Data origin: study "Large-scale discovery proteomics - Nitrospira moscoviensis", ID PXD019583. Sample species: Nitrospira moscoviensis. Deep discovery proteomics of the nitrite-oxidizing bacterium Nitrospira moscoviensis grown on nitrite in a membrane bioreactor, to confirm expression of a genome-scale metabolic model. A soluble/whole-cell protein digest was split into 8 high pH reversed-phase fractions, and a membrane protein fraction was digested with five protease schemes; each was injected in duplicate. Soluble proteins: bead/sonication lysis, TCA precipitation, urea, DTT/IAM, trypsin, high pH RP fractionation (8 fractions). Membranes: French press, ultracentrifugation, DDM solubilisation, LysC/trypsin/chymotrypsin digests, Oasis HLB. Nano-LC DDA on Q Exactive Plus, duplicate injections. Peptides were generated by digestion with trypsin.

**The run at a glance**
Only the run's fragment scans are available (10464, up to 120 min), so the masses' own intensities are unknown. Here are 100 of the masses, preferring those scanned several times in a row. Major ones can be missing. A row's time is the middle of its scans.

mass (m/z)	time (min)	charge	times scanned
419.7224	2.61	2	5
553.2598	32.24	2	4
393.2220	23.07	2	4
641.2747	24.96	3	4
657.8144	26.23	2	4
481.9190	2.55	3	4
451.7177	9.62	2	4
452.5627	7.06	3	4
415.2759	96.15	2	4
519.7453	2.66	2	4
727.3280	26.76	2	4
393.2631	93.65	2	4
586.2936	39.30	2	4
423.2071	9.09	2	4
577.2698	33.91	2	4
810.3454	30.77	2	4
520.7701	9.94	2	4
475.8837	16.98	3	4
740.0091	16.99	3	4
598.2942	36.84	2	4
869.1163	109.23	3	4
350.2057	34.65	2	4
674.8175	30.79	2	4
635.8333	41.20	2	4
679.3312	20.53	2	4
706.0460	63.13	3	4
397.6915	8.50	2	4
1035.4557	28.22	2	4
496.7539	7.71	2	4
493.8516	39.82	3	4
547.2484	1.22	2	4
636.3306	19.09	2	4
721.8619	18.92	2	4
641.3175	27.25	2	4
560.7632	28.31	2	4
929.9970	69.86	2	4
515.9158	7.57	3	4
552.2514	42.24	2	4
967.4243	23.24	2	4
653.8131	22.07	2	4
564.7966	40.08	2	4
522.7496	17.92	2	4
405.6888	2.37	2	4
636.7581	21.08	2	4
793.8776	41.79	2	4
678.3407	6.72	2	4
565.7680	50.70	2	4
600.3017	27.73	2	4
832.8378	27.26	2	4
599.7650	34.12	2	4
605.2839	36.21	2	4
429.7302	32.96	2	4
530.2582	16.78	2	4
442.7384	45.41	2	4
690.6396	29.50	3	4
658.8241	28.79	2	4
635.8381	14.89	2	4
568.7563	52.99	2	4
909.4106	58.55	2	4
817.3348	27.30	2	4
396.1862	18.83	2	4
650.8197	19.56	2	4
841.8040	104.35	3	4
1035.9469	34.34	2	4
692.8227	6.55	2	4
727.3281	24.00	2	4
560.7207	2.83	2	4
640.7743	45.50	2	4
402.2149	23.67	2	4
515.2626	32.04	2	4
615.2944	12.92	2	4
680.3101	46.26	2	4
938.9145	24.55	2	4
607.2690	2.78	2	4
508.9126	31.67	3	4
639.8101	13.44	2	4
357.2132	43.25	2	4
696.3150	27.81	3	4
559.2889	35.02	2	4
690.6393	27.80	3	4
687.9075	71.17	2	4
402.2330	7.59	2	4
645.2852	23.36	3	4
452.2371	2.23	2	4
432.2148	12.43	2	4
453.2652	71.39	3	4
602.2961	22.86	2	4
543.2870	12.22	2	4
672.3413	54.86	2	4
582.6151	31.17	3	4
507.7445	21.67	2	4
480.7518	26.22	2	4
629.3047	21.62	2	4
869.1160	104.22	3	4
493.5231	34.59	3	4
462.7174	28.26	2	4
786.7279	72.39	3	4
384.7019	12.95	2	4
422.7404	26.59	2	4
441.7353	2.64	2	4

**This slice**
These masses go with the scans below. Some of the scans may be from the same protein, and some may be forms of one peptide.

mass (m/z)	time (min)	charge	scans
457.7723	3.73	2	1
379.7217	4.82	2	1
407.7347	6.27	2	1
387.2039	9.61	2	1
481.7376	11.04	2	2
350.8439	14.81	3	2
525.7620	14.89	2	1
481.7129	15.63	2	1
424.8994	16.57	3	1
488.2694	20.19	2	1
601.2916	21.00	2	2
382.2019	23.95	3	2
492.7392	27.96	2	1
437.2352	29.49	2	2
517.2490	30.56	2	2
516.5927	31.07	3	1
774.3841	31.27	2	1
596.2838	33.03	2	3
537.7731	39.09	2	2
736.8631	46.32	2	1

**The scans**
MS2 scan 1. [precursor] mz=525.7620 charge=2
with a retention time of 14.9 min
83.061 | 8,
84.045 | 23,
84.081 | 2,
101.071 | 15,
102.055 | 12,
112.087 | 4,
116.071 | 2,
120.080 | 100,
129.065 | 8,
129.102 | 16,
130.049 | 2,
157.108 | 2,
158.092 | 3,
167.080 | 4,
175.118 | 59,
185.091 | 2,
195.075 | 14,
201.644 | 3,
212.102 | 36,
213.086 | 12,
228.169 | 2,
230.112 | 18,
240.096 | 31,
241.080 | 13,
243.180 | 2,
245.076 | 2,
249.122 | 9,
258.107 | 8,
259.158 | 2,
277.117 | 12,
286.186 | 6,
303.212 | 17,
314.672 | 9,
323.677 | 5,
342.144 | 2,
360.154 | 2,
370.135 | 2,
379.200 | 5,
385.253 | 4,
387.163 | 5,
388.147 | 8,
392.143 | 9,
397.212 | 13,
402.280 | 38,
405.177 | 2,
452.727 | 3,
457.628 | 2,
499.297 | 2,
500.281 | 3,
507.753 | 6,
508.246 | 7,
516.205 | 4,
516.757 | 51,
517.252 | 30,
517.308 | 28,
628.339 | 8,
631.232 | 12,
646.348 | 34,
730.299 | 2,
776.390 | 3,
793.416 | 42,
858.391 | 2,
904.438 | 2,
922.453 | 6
Proposed peptide: QEFEDVKR [99%]
From: Uncharacterized protein (NITMOv2_0954, A0A0K2G8V4)
Identified fragments: 84.05 imm. E-H2O; 84.08 imm. K-NH3; 101.07 a1; 102.06 imm. E; 112.09 imm. R-NH3; 120.08 imm. F; 157.11 y1-H2O; 158.09 y1-NH3; 175.12 y1; 228.17 internal VK; 230.11 a2; 240.10 b2-H2O; 241.08 b2-NH3; 245.08 internal ED; 249.12 internal EF-CO; 258.11 b2; 259.16 y4++; 277.12 internal EF; 286.19 y2-NH3; 303.21 y2; 314.67 y5-H2O++; 323.68 y5++; 385.25 y3-NH3; 387.16 b3-H2O; 388.15 b3-NH3; 392.14 internal FED; 397.21 y6++; 402.28 y3; 405.18 b3; 452.73 y7-H2O++; 499.30 y4-H2O; 500.28 y4-NH3; 516.21 b4-H2O; 516.76 prec-H2O++; 517.25 prec-NH3++; 517.31 y4; 628.34 y5-H2O; 631.23 b5-H2O; 646.35 y5; 730.30 b6-H2O; 776.39 y6-NH3; 793.42 y6; 858.39 b7-H2O; 922.45 y7

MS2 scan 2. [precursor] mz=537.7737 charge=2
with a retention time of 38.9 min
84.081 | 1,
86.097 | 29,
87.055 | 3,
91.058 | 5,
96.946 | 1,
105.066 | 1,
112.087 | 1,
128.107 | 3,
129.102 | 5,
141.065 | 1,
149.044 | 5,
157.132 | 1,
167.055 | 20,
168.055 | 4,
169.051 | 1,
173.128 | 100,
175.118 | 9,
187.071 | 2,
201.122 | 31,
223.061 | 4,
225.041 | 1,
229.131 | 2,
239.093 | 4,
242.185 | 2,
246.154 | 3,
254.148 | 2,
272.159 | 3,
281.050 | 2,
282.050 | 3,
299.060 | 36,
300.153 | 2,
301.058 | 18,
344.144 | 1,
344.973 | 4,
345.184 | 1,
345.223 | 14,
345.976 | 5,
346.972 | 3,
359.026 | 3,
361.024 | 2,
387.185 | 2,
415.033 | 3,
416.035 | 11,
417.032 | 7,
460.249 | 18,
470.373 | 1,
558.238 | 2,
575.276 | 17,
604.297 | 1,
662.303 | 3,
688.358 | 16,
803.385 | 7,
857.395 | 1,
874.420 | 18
Proposed peptide: SIADLN[+0.9840]DVAR [99%]
From: Transcription termination factor Rho (rho, A0A0K2G8R5)
Identified fragments: 86.10 imm. L/I; 112.09 imm. R-NH3; 173.13 a2; 175.12 y1; 187.07 internal AD; 201.12 b2; 229.13 y2-NH3; 246.15 y2; 254.15 b3-H2O; 272.16 b3; 300.15 internal IAD; 344.14 internal DLN[+0.9840]; 345.22 y3; 387.19 b4; 460.25 y4; 575.28 y5; 688.36 y6; 803.39 y7; 857.40 y8-NH3; 874.42 y8

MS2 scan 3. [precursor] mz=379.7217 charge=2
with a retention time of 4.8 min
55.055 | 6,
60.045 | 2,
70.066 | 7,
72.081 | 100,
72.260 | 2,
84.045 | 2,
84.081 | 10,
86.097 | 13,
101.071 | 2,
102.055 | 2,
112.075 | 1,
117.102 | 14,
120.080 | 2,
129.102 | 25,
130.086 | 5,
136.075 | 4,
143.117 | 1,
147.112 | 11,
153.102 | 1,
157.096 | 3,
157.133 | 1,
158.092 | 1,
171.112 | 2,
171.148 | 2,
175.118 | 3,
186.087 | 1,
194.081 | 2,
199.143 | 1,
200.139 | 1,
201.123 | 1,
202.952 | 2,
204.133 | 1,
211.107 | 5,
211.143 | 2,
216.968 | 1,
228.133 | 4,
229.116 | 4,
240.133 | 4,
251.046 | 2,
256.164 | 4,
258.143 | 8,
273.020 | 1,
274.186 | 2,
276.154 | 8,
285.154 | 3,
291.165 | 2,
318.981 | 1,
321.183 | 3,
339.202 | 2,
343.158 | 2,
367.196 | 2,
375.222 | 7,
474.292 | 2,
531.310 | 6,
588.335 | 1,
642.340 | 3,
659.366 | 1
Proposed peptide: VQGVVEK [99%]
From: Beta sliding clamp (dnaN, A0A0K2G663)
Identified fragments: 72.08 imm. V; 84.05 imm. E-H2O; 84.08 imm. K-NH3; 101.07 imm. Q; 102.06 imm. E; 129.10 y1-H2O; 130.09 y1-NH3; 147.11 y1; 157.10 internal GV; 158.09 internal QG-CO; 171.15 internal VV-CO; 186.09 internal QG; 199.14 internal VV; 200.14 a2; 201.12 internal VE-CO; 211.11 b2-NH3; 228.13 b2; 229.12 internal VE; 256.16 internal GVV; 258.14 y2-H2O; 276.15 y2; 285.15 b3; 321.18 y6-H2O++; 367.20 b4-NH3; 375.22 y3; 474.29 y4; 531.31 y5; 642.34 y6-NH3; 659.37 y6

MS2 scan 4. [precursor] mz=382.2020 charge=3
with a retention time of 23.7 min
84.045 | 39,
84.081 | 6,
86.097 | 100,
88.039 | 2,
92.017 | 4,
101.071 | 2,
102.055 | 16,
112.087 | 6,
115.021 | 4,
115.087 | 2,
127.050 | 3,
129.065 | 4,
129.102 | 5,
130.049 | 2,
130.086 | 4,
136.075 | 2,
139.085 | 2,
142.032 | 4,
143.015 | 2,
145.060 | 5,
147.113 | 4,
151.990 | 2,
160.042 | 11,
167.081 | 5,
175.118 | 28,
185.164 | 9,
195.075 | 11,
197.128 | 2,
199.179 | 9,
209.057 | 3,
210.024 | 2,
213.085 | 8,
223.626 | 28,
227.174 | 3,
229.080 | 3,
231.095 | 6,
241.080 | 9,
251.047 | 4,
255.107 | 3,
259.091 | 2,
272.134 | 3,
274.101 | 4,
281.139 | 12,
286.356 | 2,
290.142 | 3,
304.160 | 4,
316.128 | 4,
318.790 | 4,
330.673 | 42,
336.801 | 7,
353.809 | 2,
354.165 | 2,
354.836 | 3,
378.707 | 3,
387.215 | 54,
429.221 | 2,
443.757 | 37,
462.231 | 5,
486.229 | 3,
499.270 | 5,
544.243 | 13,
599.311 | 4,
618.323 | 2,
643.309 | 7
Proposed peptide: EELLVDRDR [99%]
From: Transcription termination factor Rho (rho, A0A0K2G8R5)
Identified fragments: 84.05 imm. E-H2O; 86.10 imm. L/I; 88.04 imm. D; 102.06 a1; 112.09 imm. R-NH3; 175.12 y1; 199.18 internal LL-CO; 223.63 y3++; 227.17 internal LL; 231.10 a2; 241.08 b2-H2O; 259.09 b2; 272.13 y2-H2O; 281.14 y4++; 290.14 y2; 330.67 y5++; 354.17 b3-H2O; 387.22 y6++; 429.22 y3-NH3; 443.76 y7++; 486.23 internal VDRD; 499.27 y8-H2O++; 544.24 y4-NH3; 643.31 y5-NH3

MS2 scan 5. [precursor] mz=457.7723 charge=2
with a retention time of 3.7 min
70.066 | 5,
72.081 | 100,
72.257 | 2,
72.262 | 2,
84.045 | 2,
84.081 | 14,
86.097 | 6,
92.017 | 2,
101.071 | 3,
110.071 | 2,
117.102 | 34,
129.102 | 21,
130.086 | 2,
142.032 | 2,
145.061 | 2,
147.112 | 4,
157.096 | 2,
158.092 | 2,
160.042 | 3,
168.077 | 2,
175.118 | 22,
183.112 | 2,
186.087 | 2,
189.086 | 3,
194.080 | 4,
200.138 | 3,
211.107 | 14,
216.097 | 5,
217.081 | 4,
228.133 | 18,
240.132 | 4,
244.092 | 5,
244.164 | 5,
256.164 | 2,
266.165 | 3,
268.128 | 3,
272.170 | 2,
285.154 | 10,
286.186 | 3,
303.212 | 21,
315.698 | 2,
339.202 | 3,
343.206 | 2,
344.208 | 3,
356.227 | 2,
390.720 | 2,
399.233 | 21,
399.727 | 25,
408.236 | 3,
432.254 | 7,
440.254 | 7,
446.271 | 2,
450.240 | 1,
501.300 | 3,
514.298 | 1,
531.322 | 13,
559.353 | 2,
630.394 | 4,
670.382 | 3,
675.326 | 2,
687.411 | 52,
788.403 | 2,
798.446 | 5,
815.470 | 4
Against scan 3, the neutral mass is about 156.10 Da heavier. The peaks in common include scan 3's b2 and b3. Moved by the same mass: scan 3's y1 to 303.21 (y2 here), y2 to 432.25 (y3 here), y3 to 531.32 (y4 here), y4 to 630.39 (y5 here), y5 to 687.41 (y6 here).
Proposed peptide: VQGVVEKR [99%]
From: Beta sliding clamp (dnaN, A0A0K2G663)
Identified fragments: 72.08 imm. V; 84.05 imm. E-H2O; 84.08 imm. K-NH3; 101.07 imm. Q; 129.10 internal GV-CO; 157.10 internal GV; 158.09 y1-NH3; 175.12 y1; 186.09 internal QG; 200.14 a2; 211.11 b2-NH3; 228.13 b2; 256.16 internal GVV; 266.17 y4++; 268.13 b3-NH3; 285.15 b3; 286.19 y2-NH3; 303.21 y2; 315.70 y5++; 344.21 y6++; 399.23 y7-H2O++; 399.73 y7-NH3++; 408.24 y7++; 432.25 y3; 514.30 y4-NH3; 531.32 y4; 630.39 y5; 670.38 y6-NH3; 687.41 y6; 798.45 y7-NH3; 815.47 y7

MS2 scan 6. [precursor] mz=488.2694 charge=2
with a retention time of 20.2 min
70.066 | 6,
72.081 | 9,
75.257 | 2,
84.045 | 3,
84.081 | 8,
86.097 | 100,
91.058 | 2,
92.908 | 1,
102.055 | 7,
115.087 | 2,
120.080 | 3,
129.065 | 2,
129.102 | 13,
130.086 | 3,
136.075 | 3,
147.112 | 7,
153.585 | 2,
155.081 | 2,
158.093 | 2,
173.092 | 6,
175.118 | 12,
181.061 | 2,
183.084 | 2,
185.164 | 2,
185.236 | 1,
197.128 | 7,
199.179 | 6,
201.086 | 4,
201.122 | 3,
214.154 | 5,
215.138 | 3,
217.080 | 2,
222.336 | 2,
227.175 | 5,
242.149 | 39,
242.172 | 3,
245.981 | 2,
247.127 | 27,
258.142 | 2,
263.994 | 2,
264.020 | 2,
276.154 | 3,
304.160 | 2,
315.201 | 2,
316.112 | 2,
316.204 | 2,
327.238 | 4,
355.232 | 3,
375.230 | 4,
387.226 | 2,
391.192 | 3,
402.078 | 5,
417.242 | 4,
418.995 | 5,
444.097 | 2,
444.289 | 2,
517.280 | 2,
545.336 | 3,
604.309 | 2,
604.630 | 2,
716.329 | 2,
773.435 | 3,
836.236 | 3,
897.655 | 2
Proposed peptide: no peptide assigned

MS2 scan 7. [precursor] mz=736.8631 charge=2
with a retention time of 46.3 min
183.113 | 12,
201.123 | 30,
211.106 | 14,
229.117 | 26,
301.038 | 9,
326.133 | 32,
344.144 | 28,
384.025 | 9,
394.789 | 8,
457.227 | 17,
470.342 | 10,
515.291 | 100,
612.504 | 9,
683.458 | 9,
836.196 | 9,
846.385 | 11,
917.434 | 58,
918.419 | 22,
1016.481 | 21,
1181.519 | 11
Proposed peptide: EVDLVASEDPAATR [90%]
From: Putative Methyltransferase (NITMOv2_1770, A0A0K2GB64)
Identified fragments: 201.12 a2; 211.11 b2-H2O; 229.12 b2; 326.13 b3-H2O; 344.14 b3; 457.23 b4; 515.29 y5; 846.39 y8; 917.43 y9

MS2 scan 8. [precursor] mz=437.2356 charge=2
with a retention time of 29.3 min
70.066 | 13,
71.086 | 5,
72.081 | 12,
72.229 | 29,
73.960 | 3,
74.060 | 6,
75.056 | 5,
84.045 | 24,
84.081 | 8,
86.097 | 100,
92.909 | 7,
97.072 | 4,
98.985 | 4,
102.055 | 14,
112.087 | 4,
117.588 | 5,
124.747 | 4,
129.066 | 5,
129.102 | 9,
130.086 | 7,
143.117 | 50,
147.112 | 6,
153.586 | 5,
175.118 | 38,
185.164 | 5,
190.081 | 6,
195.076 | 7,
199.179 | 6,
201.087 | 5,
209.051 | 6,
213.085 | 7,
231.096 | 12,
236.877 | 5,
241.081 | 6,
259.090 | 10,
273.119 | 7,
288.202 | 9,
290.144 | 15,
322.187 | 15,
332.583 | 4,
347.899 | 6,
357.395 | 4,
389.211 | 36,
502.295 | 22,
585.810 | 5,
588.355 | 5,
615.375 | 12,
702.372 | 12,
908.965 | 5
Compared with scan 4, the neutral mass is about 271.13 Da lighter. Shared peaks include that scan's b2, y1 and y2.
Proposed peptide: EELLVDR [98%]
From: Transcription termination factor Rho (rho, A0A0K2G8R5)
Identified fragments: 72.08 imm. V; 84.05 imm. E-H2O; 86.10 imm. L/I; 102.06 a1; 112.09 imm. R-NH3; 175.12 y1; 231.10 a2; 241.08 b2-H2O; 259.09 b2; 273.12 y2-NH3; 290.14 y2; 389.21 y3; 502.30 y4; 615.38 y5

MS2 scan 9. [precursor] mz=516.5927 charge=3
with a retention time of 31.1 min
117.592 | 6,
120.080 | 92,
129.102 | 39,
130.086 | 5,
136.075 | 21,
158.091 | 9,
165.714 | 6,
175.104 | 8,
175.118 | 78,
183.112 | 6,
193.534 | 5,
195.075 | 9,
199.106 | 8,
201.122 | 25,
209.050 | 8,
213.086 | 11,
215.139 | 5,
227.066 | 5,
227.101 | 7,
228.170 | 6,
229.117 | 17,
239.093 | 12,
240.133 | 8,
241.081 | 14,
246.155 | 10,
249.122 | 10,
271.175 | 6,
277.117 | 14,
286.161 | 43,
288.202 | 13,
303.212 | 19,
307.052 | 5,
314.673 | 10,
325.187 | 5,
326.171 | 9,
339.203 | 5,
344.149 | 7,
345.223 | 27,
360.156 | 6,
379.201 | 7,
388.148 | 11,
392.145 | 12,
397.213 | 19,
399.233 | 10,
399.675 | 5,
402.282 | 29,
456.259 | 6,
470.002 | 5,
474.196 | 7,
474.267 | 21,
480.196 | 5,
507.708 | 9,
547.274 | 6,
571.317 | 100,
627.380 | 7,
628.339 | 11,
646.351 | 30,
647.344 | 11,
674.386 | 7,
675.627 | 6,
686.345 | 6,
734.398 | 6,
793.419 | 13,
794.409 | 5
Proposed peptide: VEKVNYEDPEVAR [99%]
From: Transcription termination factor Rho (rho, A0A0K2G8R5)
Identified fragments: 136.08 imm. Y; 158.09 y1-NH3; 175.12 y1; 201.12 a2; 229.12 b2; 246.16 y2; 286.16 y5++; 326.17 internal PEV; 339.20 b3-H2O; 345.22 y3; 456.26 y4-H2O; 474.27 y4; 571.32 y5; 686.35 y6

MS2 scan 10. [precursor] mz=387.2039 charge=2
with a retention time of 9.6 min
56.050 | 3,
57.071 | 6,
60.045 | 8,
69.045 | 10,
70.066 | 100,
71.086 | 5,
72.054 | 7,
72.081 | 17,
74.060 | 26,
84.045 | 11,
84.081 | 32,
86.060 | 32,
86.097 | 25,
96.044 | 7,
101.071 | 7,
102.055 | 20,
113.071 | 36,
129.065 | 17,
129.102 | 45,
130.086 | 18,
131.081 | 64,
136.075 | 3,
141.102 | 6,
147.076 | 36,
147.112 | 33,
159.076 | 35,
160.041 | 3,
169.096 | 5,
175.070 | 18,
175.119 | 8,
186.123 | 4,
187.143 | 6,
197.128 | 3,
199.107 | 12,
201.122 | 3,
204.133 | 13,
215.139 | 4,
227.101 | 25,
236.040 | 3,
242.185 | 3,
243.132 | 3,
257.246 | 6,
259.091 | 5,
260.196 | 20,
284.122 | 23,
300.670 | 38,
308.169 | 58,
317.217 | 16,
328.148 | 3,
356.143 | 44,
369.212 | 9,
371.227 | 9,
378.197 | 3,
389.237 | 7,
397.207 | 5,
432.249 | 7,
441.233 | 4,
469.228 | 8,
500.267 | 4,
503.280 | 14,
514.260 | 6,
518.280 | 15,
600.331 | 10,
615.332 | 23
Proposed peptide: GTPEELK [95%]
From: Putative Quinol-cytochrome c reductase, cytochrome b subunit (NITMOv2_0735, A0A0K2G872)
Identified fragments: 70.07 imm. P; 74.06 imm. T; 84.05 imm. E-H2O; 84.08 imm. K-NH3; 86.10 imm. L/I; 102.06 imm. E; 129.10 y1-H2O; 130.09 y1-NH3; 131.08 a2; 147.11 y1; 159.08 b2; 242.19 y2-H2O; 260.20 y2; 308.17 y5++; 328.15 internal TPE; 356.14 internal PEE; 371.23 y3-H2O; 378.20 prec-H2O++; 389.24 y3; 469.23 internal PEEL; 500.27 y4-H2O; 518.28 y4; 615.33 y5

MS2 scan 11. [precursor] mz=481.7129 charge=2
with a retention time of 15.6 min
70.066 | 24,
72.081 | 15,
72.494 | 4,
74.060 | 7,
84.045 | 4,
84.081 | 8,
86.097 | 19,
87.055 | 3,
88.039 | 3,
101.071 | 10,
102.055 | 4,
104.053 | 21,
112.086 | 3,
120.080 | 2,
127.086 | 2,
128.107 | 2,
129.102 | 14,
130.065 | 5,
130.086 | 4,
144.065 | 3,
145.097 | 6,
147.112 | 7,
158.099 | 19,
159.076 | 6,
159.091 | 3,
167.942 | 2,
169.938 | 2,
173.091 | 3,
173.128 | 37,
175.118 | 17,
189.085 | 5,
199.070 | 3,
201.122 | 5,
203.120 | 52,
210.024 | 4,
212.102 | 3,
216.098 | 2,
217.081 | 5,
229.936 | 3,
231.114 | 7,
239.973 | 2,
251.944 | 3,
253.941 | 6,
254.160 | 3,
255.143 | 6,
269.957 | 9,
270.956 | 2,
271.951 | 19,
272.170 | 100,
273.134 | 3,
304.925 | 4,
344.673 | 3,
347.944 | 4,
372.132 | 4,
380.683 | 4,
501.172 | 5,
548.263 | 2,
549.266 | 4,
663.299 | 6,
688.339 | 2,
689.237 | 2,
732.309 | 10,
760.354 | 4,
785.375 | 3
Proposed peptide: MVSEEDPR [80%]
From: RNA polymerase, sigma-54 (Sigma N) factor (rpoN, A0A0K2G9L8), if the peptide is right
Identified fragments: 70.07 imm. P; 72.08 imm. V; 84.05 imm. E-H2O; 88.04 imm. D; 102.06 imm. E; 104.05 imm. M; 112.09 imm. R-NH3; 175.12 y1; 189.09 internal SE-CO; 199.07 internal SE-H2O; 203.12 a2; 217.08 internal SE; 231.11 b2; 254.16 y2-H2O; 255.14 y2-NH3; 272.17 y2; 732.31 y6

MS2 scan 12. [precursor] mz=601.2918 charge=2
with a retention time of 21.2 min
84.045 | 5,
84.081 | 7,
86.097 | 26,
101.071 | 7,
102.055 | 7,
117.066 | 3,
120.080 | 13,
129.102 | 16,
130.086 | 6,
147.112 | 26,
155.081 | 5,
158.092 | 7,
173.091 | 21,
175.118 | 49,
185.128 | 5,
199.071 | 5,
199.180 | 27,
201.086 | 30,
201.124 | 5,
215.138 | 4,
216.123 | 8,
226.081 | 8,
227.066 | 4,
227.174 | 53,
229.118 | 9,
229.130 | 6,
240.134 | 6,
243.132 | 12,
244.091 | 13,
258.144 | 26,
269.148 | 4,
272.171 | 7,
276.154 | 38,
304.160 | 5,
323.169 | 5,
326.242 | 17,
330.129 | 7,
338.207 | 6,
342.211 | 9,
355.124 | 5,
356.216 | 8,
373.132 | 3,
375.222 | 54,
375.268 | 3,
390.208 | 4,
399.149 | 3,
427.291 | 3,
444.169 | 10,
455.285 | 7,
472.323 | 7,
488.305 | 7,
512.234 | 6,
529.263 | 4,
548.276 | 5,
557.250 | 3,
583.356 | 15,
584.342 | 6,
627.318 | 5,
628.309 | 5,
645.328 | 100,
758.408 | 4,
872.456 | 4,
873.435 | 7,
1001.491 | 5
Proposed peptide: AEENIPSASQR [99%]
From: RNA polymerase, sigma-54 (Sigma N) factor (rpoN, A0A0K2G9L8)
Identified fragments: 84.05 imm. E-H2O; 86.10 imm. L/I; 101.07 imm. Q; 102.06 imm. E; 158.09 y1-NH3; 173.09 a2; 175.12 y1; 201.09 b2; 323.17 y6++; 330.13 b3; 355.12 internal EEN-H2O; 373.13 internal EEN; 390.21 y3; 444.17 b4; 529.26 a5; 548.28 y5; 557.25 b5; 627.32 y6-H2O; 628.31 y6-NH3; 645.33 y6; 758.41 y7; 872.46 y8; 1001.49 y9

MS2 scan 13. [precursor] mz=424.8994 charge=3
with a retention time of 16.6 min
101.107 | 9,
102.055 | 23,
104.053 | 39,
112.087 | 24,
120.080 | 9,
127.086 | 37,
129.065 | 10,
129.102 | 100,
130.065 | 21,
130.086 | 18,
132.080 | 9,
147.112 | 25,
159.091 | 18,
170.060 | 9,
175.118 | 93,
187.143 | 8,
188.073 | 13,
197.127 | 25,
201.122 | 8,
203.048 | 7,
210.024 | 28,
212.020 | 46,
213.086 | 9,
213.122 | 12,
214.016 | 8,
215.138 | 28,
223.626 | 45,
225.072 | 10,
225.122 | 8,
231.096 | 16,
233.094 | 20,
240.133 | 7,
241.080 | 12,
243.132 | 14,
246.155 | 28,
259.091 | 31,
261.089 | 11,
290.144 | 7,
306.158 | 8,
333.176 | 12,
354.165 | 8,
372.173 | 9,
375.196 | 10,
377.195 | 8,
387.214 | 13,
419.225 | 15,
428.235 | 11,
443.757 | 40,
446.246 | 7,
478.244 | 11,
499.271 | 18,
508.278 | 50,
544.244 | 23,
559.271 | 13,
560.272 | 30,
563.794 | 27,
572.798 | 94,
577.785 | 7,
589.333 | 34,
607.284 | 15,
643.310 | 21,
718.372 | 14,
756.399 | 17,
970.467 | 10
Compared with scan 4, this peptide measures about 128.09 Da heavier. The peaks in common include scan 4's y1, y2, y3++, y6++ and y7++.
Proposed peptide: KEELLVDRDR [99%]
From: Transcription termination factor Rho (rho, A0A0K2G8R5)
Identified fragments: 101.11 a1; 102.06 imm. E; 112.09 imm. R-NH3; 175.12 y1; 223.63 y3++; 240.13 b2-H2O; 290.14 y2; 354.17 internal EEL-H2O; 372.17 internal EEL; 387.21 y6++; 419.23 prec-NH3+++; 428.24 y3-H2O; 443.76 y7++; 446.25 y3; 499.27 y8-H2O++; 508.28 y8++; 544.24 y4-NH3; 563.79 y9-H2O++; 572.80 y9++; 643.31 y5-NH3; 756.40 y6-NH3

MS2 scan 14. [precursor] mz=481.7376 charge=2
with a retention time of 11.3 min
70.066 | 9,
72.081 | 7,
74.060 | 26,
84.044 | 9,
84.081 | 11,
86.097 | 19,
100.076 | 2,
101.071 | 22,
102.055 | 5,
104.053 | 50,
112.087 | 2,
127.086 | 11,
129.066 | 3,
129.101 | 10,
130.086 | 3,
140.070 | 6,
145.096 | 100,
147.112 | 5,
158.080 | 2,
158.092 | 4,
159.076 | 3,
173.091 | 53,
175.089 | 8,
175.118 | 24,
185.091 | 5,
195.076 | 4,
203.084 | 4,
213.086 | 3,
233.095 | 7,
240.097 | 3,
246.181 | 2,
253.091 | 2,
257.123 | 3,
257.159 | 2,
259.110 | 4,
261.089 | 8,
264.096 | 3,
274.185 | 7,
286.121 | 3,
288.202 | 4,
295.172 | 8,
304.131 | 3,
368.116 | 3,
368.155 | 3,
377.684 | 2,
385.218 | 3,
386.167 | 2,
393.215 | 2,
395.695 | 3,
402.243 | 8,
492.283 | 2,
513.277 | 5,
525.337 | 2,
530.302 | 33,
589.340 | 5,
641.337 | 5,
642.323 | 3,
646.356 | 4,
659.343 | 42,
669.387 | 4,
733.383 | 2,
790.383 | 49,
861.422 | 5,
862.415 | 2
Proposed peptide: TAMEQQVR [99%]
From: Uncharacterized protein (NITMOv2_0954, A0A0K2G8V4)
Identified fragments: 72.08 imm. V; 74.06 a1; 84.04 imm. E-H2O; 101.07 imm. Q; 102.06 imm. E; 104.05 imm. M; 112.09 imm. R-NH3; 145.10 a2; 158.09 y1-NH3; 173.09 b2; 175.09 internal AM-CO; 175.12 y1; 203.08 internal AM; 233.10 internal ME-CO; 257.12 internal QQ; 257.16 y2-NH3; 261.09 internal ME; 274.19 y2; 286.12 b3-H2O; 304.13 b3; 368.16 internal EQQ-H2O; 385.22 y3-NH3; 386.17 internal EQQ; 395.70 y6++; 402.24 y3; 513.28 y4-NH3; 530.30 y4; 641.34 y5-H2O; 659.34 y5; 790.38 y6; 861.42 y7

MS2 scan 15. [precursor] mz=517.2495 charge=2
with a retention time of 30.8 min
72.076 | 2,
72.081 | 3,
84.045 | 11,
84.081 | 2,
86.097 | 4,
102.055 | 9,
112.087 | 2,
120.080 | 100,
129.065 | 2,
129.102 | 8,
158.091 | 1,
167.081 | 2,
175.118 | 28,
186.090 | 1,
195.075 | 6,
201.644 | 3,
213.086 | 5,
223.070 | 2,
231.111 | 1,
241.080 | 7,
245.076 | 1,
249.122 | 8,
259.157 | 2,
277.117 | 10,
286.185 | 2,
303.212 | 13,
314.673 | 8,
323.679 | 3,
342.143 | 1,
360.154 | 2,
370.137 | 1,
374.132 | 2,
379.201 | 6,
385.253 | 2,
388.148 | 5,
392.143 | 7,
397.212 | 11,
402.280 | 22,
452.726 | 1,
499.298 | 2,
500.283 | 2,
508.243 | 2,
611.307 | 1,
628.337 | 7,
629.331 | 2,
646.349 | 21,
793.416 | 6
Compared with scan 1, the neutral mass is about 17.02 Da lighter. The peaks in common include that scan's y1, y2, y3, y4++, y5, y5++, y6 and y6++. Moved by the same mass: scan 1's b2 to 241.08, b3 to 388.15.
Proposed peptide: [-17.0265]-QEFEDVKR [99%]
From: Uncharacterized protein (NITMOv2_0954, A0A0K2G8V4)
Identified fragments: 72.08 imm. V; 84.05 a1; 84.08 imm. K-NH3; 102.06 imm. E; 112.09 imm. R-NH3; 120.08 imm. F; 158.09 y1-NH3; 175.12 y1; 213.09 a2; 223.07 b2-H2O; 241.08 b2; 245.08 internal ED; 249.12 internal EF-CO; 259.16 y4++; 277.12 internal EF; 286.19 y2-NH3; 303.21 y2; 314.67 y5-H2O++; 323.68 y5++; 360.15 a3; 370.14 b3-H2O; 374.13 internal FED-H2O; 385.25 y3-NH3; 388.15 b3; 392.14 internal FED; 397.21 y6++; 402.28 y3; 452.73 y7-H2O++; 499.30 y4-H2O; 500.28 y4-NH3; 508.24 prec-H2O++; 628.34 y5-H2O; 646.35 y5; 793.42 y6

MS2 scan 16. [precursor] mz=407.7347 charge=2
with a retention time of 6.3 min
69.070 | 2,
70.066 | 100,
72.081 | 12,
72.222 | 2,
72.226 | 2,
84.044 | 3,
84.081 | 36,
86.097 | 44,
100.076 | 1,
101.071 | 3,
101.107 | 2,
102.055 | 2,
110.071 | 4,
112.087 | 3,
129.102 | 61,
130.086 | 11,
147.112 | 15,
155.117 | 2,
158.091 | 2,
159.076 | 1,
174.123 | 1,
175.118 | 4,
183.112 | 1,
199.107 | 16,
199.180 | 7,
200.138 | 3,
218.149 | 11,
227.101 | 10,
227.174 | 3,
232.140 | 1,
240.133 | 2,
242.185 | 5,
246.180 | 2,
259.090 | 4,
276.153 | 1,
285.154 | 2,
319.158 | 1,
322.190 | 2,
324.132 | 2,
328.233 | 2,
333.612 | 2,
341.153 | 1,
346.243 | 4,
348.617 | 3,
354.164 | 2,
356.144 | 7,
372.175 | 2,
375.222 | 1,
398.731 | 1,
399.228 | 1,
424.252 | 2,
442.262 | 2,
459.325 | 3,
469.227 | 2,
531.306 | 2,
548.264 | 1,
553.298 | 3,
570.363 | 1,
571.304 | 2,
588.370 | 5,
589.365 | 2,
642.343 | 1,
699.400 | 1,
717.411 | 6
Proposed peptide: PEELKAK [99%]
From: Putative Quinol-cytochrome c reductase, cytochrome b subunit (NITMOv2_0735, A0A0K2G872)
Identified fragments: 70.07 imm. P; 84.04 imm. E-H2O; 84.08 imm. K-NH3; 86.10 imm. L/I; 101.11 imm. K; 102.06 imm. E; 129.10 y1-H2O; 130.09 y1-NH3; 147.11 y1; 199.11 a2; 200.14 y2-H2O; 218.15 y2; 227.10 b2; 242.19 internal LK; 259.09 internal EE; 328.23 y3-H2O; 346.24 y3; 354.16 internal EEL-H2O; 356.14 b3; 372.18 internal EEL; 398.73 prec-H2O++; 442.26 internal ELKA; 459.33 y4; 469.23 b4; 570.36 y5-H2O; 588.37 y5; 699.40 y6-H2O; 717.41 y6

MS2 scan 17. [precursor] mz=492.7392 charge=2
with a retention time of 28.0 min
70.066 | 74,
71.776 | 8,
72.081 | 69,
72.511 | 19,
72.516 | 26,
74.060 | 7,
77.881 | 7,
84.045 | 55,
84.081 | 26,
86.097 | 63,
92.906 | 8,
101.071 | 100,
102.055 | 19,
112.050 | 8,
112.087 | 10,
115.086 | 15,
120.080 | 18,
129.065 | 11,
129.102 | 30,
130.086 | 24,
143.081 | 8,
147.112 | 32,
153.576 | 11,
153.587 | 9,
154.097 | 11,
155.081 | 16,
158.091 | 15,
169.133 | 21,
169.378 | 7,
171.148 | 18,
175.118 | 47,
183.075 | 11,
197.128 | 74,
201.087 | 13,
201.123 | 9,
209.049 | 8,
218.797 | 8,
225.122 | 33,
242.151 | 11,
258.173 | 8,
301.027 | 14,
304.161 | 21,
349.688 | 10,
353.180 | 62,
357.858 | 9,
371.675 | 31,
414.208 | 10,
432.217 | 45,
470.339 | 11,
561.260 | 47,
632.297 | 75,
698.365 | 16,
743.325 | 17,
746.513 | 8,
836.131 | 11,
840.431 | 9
Proposed peptide: [-17.0265]-QLQAEQER [99%]
From: Putative Outer membrane efflux protein (NITMOv2_3577, A0A0K2GGL0)
Identified fragments: 84.05 a1; 86.10 imm. L/I; 101.07 imm. Q; 102.06 imm. E; 112.09 imm. R-NH3; 158.09 y1-NH3; 175.12 y1; 183.08 internal AE-H2O; 197.13 a2; 201.09 internal AE; 225.12 b2; 242.15 internal LQ; 304.16 y2; 353.18 b3; 371.68 y6-H2O++; 414.21 y3-H2O; 432.22 y3; 561.26 y4; 632.30 y5; 743.33 y6-NH3

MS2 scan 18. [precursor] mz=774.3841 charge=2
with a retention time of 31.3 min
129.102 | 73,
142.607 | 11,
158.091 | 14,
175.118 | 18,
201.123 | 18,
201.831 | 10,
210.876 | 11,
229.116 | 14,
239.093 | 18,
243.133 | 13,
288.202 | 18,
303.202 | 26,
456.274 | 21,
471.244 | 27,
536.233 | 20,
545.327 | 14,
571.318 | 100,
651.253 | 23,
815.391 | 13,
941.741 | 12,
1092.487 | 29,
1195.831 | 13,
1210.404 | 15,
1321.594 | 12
The same neutral mass as scan 9, in a different charge state and at about the same time. The peaks in common include scan 9's b2, y1 and y5.
Proposed peptide: VEKVNYEDPEVAR [85%]
From: Transcription termination factor Rho (rho, A0A0K2G8R5)
Identified fragments: 158.09 y1-NH3; 175.12 y1; 201.12 a2; 229.12 b2; 456.27 b4; 571.32 y5; 815.39 y7; 1092.49 y9

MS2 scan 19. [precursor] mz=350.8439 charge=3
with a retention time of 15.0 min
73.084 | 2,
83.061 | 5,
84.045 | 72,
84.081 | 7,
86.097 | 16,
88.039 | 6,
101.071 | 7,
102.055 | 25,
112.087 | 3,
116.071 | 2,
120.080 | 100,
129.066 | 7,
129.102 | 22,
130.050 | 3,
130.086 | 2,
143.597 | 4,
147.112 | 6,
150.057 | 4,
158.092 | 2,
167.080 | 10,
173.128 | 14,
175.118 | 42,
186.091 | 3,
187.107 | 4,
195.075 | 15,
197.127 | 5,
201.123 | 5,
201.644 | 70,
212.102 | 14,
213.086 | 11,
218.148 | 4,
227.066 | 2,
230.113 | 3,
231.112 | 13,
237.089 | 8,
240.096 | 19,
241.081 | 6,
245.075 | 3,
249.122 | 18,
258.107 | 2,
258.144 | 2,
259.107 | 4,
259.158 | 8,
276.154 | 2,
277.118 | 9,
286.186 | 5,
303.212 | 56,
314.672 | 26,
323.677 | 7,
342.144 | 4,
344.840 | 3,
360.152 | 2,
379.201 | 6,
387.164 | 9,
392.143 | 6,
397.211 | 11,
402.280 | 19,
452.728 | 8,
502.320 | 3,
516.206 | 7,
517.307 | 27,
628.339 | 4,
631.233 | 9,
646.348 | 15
The same neutral mass as scan 1, in a different charge state and at about the same time. Recurring here: scan 1's y1, y2, y3, y4, y4++, y5, y5++ and y6++.
Proposed peptide: QEFEDVKR [99%]
From: Uncharacterized protein (NITMOv2_0954, A0A0K2G8V4)
Identified fragments: 84.05 imm. E-H2O; 84.08 imm. K-NH3; 88.04 imm. D; 101.07 a1; 102.06 imm. E; 112.09 imm. R-NH3; 120.08 imm. F; 143.60 y2-NH3++; 158.09 y1-NH3; 175.12 y1; 201.64 y3++; 227.07 internal ED-H2O; 230.11 a2; 240.10 b2-H2O; 241.08 b2-NH3; 245.08 internal ED; 249.12 internal EF-CO; 258.11 b2; 259.11 internal EF-H2O; 259.16 y4++; 277.12 internal EF; 286.19 y2-NH3; 303.21 y2; 314.67 y5-H2O++; 323.68 y5++; 344.84 prec-H2O+++; 387.16 b3-H2O; 392.14 internal FED; 397.21 y6++; 402.28 y3; 452.73 y7-H2O++; 516.21 b4-H2O; 517.31 y4; 628.34 y5-H2O; 631.23 b5-H2O; 646.35 y5

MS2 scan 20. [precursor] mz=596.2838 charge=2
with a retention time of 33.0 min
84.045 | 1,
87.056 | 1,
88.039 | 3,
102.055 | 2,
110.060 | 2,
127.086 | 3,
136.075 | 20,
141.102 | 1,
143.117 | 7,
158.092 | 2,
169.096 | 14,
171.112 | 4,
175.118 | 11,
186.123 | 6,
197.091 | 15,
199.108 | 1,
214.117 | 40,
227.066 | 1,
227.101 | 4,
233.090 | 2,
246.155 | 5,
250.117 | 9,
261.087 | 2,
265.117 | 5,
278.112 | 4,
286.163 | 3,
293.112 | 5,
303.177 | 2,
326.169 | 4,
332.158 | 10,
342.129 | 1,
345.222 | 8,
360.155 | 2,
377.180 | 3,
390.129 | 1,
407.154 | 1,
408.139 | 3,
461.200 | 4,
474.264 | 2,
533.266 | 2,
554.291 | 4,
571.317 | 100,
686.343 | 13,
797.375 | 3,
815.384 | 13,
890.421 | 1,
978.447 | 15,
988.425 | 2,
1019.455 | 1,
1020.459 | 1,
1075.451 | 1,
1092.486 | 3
Against scan 18, this peptide measures about 356.20 Da lighter. Shared peaks include scan 18's y1, y5, y7 and y9.
Proposed peptide: VNYEDPEVAR [99%]
From: Transcription termination factor Rho (rho, A0A0K2G8R5)
Identified fragments: 84.05 imm. E-H2O; 87.06 imm. N; 88.04 imm. D; 102.06 imm. E; 136.08 imm. Y; 143.12 internal VA-CO; 158.09 y1-NH3; 171.11 internal VA; 175.12 y1; 186.12 a2; 197.09 b2-NH3; 199.11 internal PE-CO; 214.12 b2; 227.10 internal PE; 246.16 y2; 250.12 internal NY-CO; 265.12 internal YE-CO; 278.11 internal NY; 286.16 y5++; 293.11 internal YE; 326.17 internal PEV; 342.13 internal EDP; 345.22 y3; 360.16 b3-NH3; 377.18 b3; 390.13 internal YED-H2O; 407.15 internal NYE; 408.14 internal YED; 474.26 y4; 554.29 y5-NH3; 571.32 y5; 686.34 y6; 797.38 y7-H2O; 815.38 y7; 978.45 y8; 1092.49 y9

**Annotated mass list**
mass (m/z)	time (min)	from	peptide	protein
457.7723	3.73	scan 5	VQGVVEKR	dnaN
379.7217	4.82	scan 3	VQGVVEK	dnaN
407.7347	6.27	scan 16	PEELKAK	Putative Quinol-cytochrome c reductase, cytochrome b subunit (A0A0K2G872)
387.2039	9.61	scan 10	GTPEELK	Putative Quinol-cytochrome c reductase, cytochrome b subunit (A0A0K2G872)
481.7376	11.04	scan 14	TAMEQQVR	Uncharacterized protein (A0A0K2G8V4)
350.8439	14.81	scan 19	QEFEDVKR	Uncharacterized protein (A0A0K2G8V4)
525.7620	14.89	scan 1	QEFEDVKR	Uncharacterized protein (A0A0K2G8V4)
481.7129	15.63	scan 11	MVSEEDPR (uncertain)	rpoN, if the peptide is right
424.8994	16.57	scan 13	KEELLVDRDR	rho
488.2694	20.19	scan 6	unknown	-
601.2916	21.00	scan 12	AEENIPSASQR	rpoN
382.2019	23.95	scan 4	EELLVDRDR	rho
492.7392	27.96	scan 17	[-17.0265]-QLQAEQER	Putative Outer membrane efflux protein (A0A0K2GGL0)
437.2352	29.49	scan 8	EELLVDR	rho
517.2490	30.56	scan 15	[-17.0265]-QEFEDVKR	Uncharacterized protein (A0A0K2G8V4)
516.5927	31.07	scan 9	VEKVNYEDPEVAR	rho
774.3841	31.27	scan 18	VEKVNYEDPEVAR	rho
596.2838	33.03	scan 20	VNYEDPEVAR	rho
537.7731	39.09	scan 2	SIADLN[+0.9840]DVAR	rho
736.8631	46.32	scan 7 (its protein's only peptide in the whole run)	EVDLVASEDPAATR	Putative Methyltransferase (A0A0K2GB64) (rests on one peptide)

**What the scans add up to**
- Scans 1, 14, 15 and 19: 2 peptides of Uncharacterized protein (NITMOv2_0954, A0A0K2G8V4). These scans cover residues 47-54 and 111-118 of its 229 residues.
- Scans 2, 4, 8, 9, 13, 18 and 20: 6 peptides of Transcription termination factor Rho (rho, A0A0K2G8R5). These scans cover residues 18-27, 124-136 and 372-381 of its 423 residues.
- Scans 3 and 5: 2 peptides of Beta sliding clamp (dnaN, A0A0K2G663). These scans cover residues 17-24 of its 375 residues.
- Scans 10 and 16: 2 peptides of Putative Quinol-cytochrome c reductase, cytochrome b subunit (NITMOv2_0735, A0A0K2G872). These scans cover residues 233-241 of its 373 residues.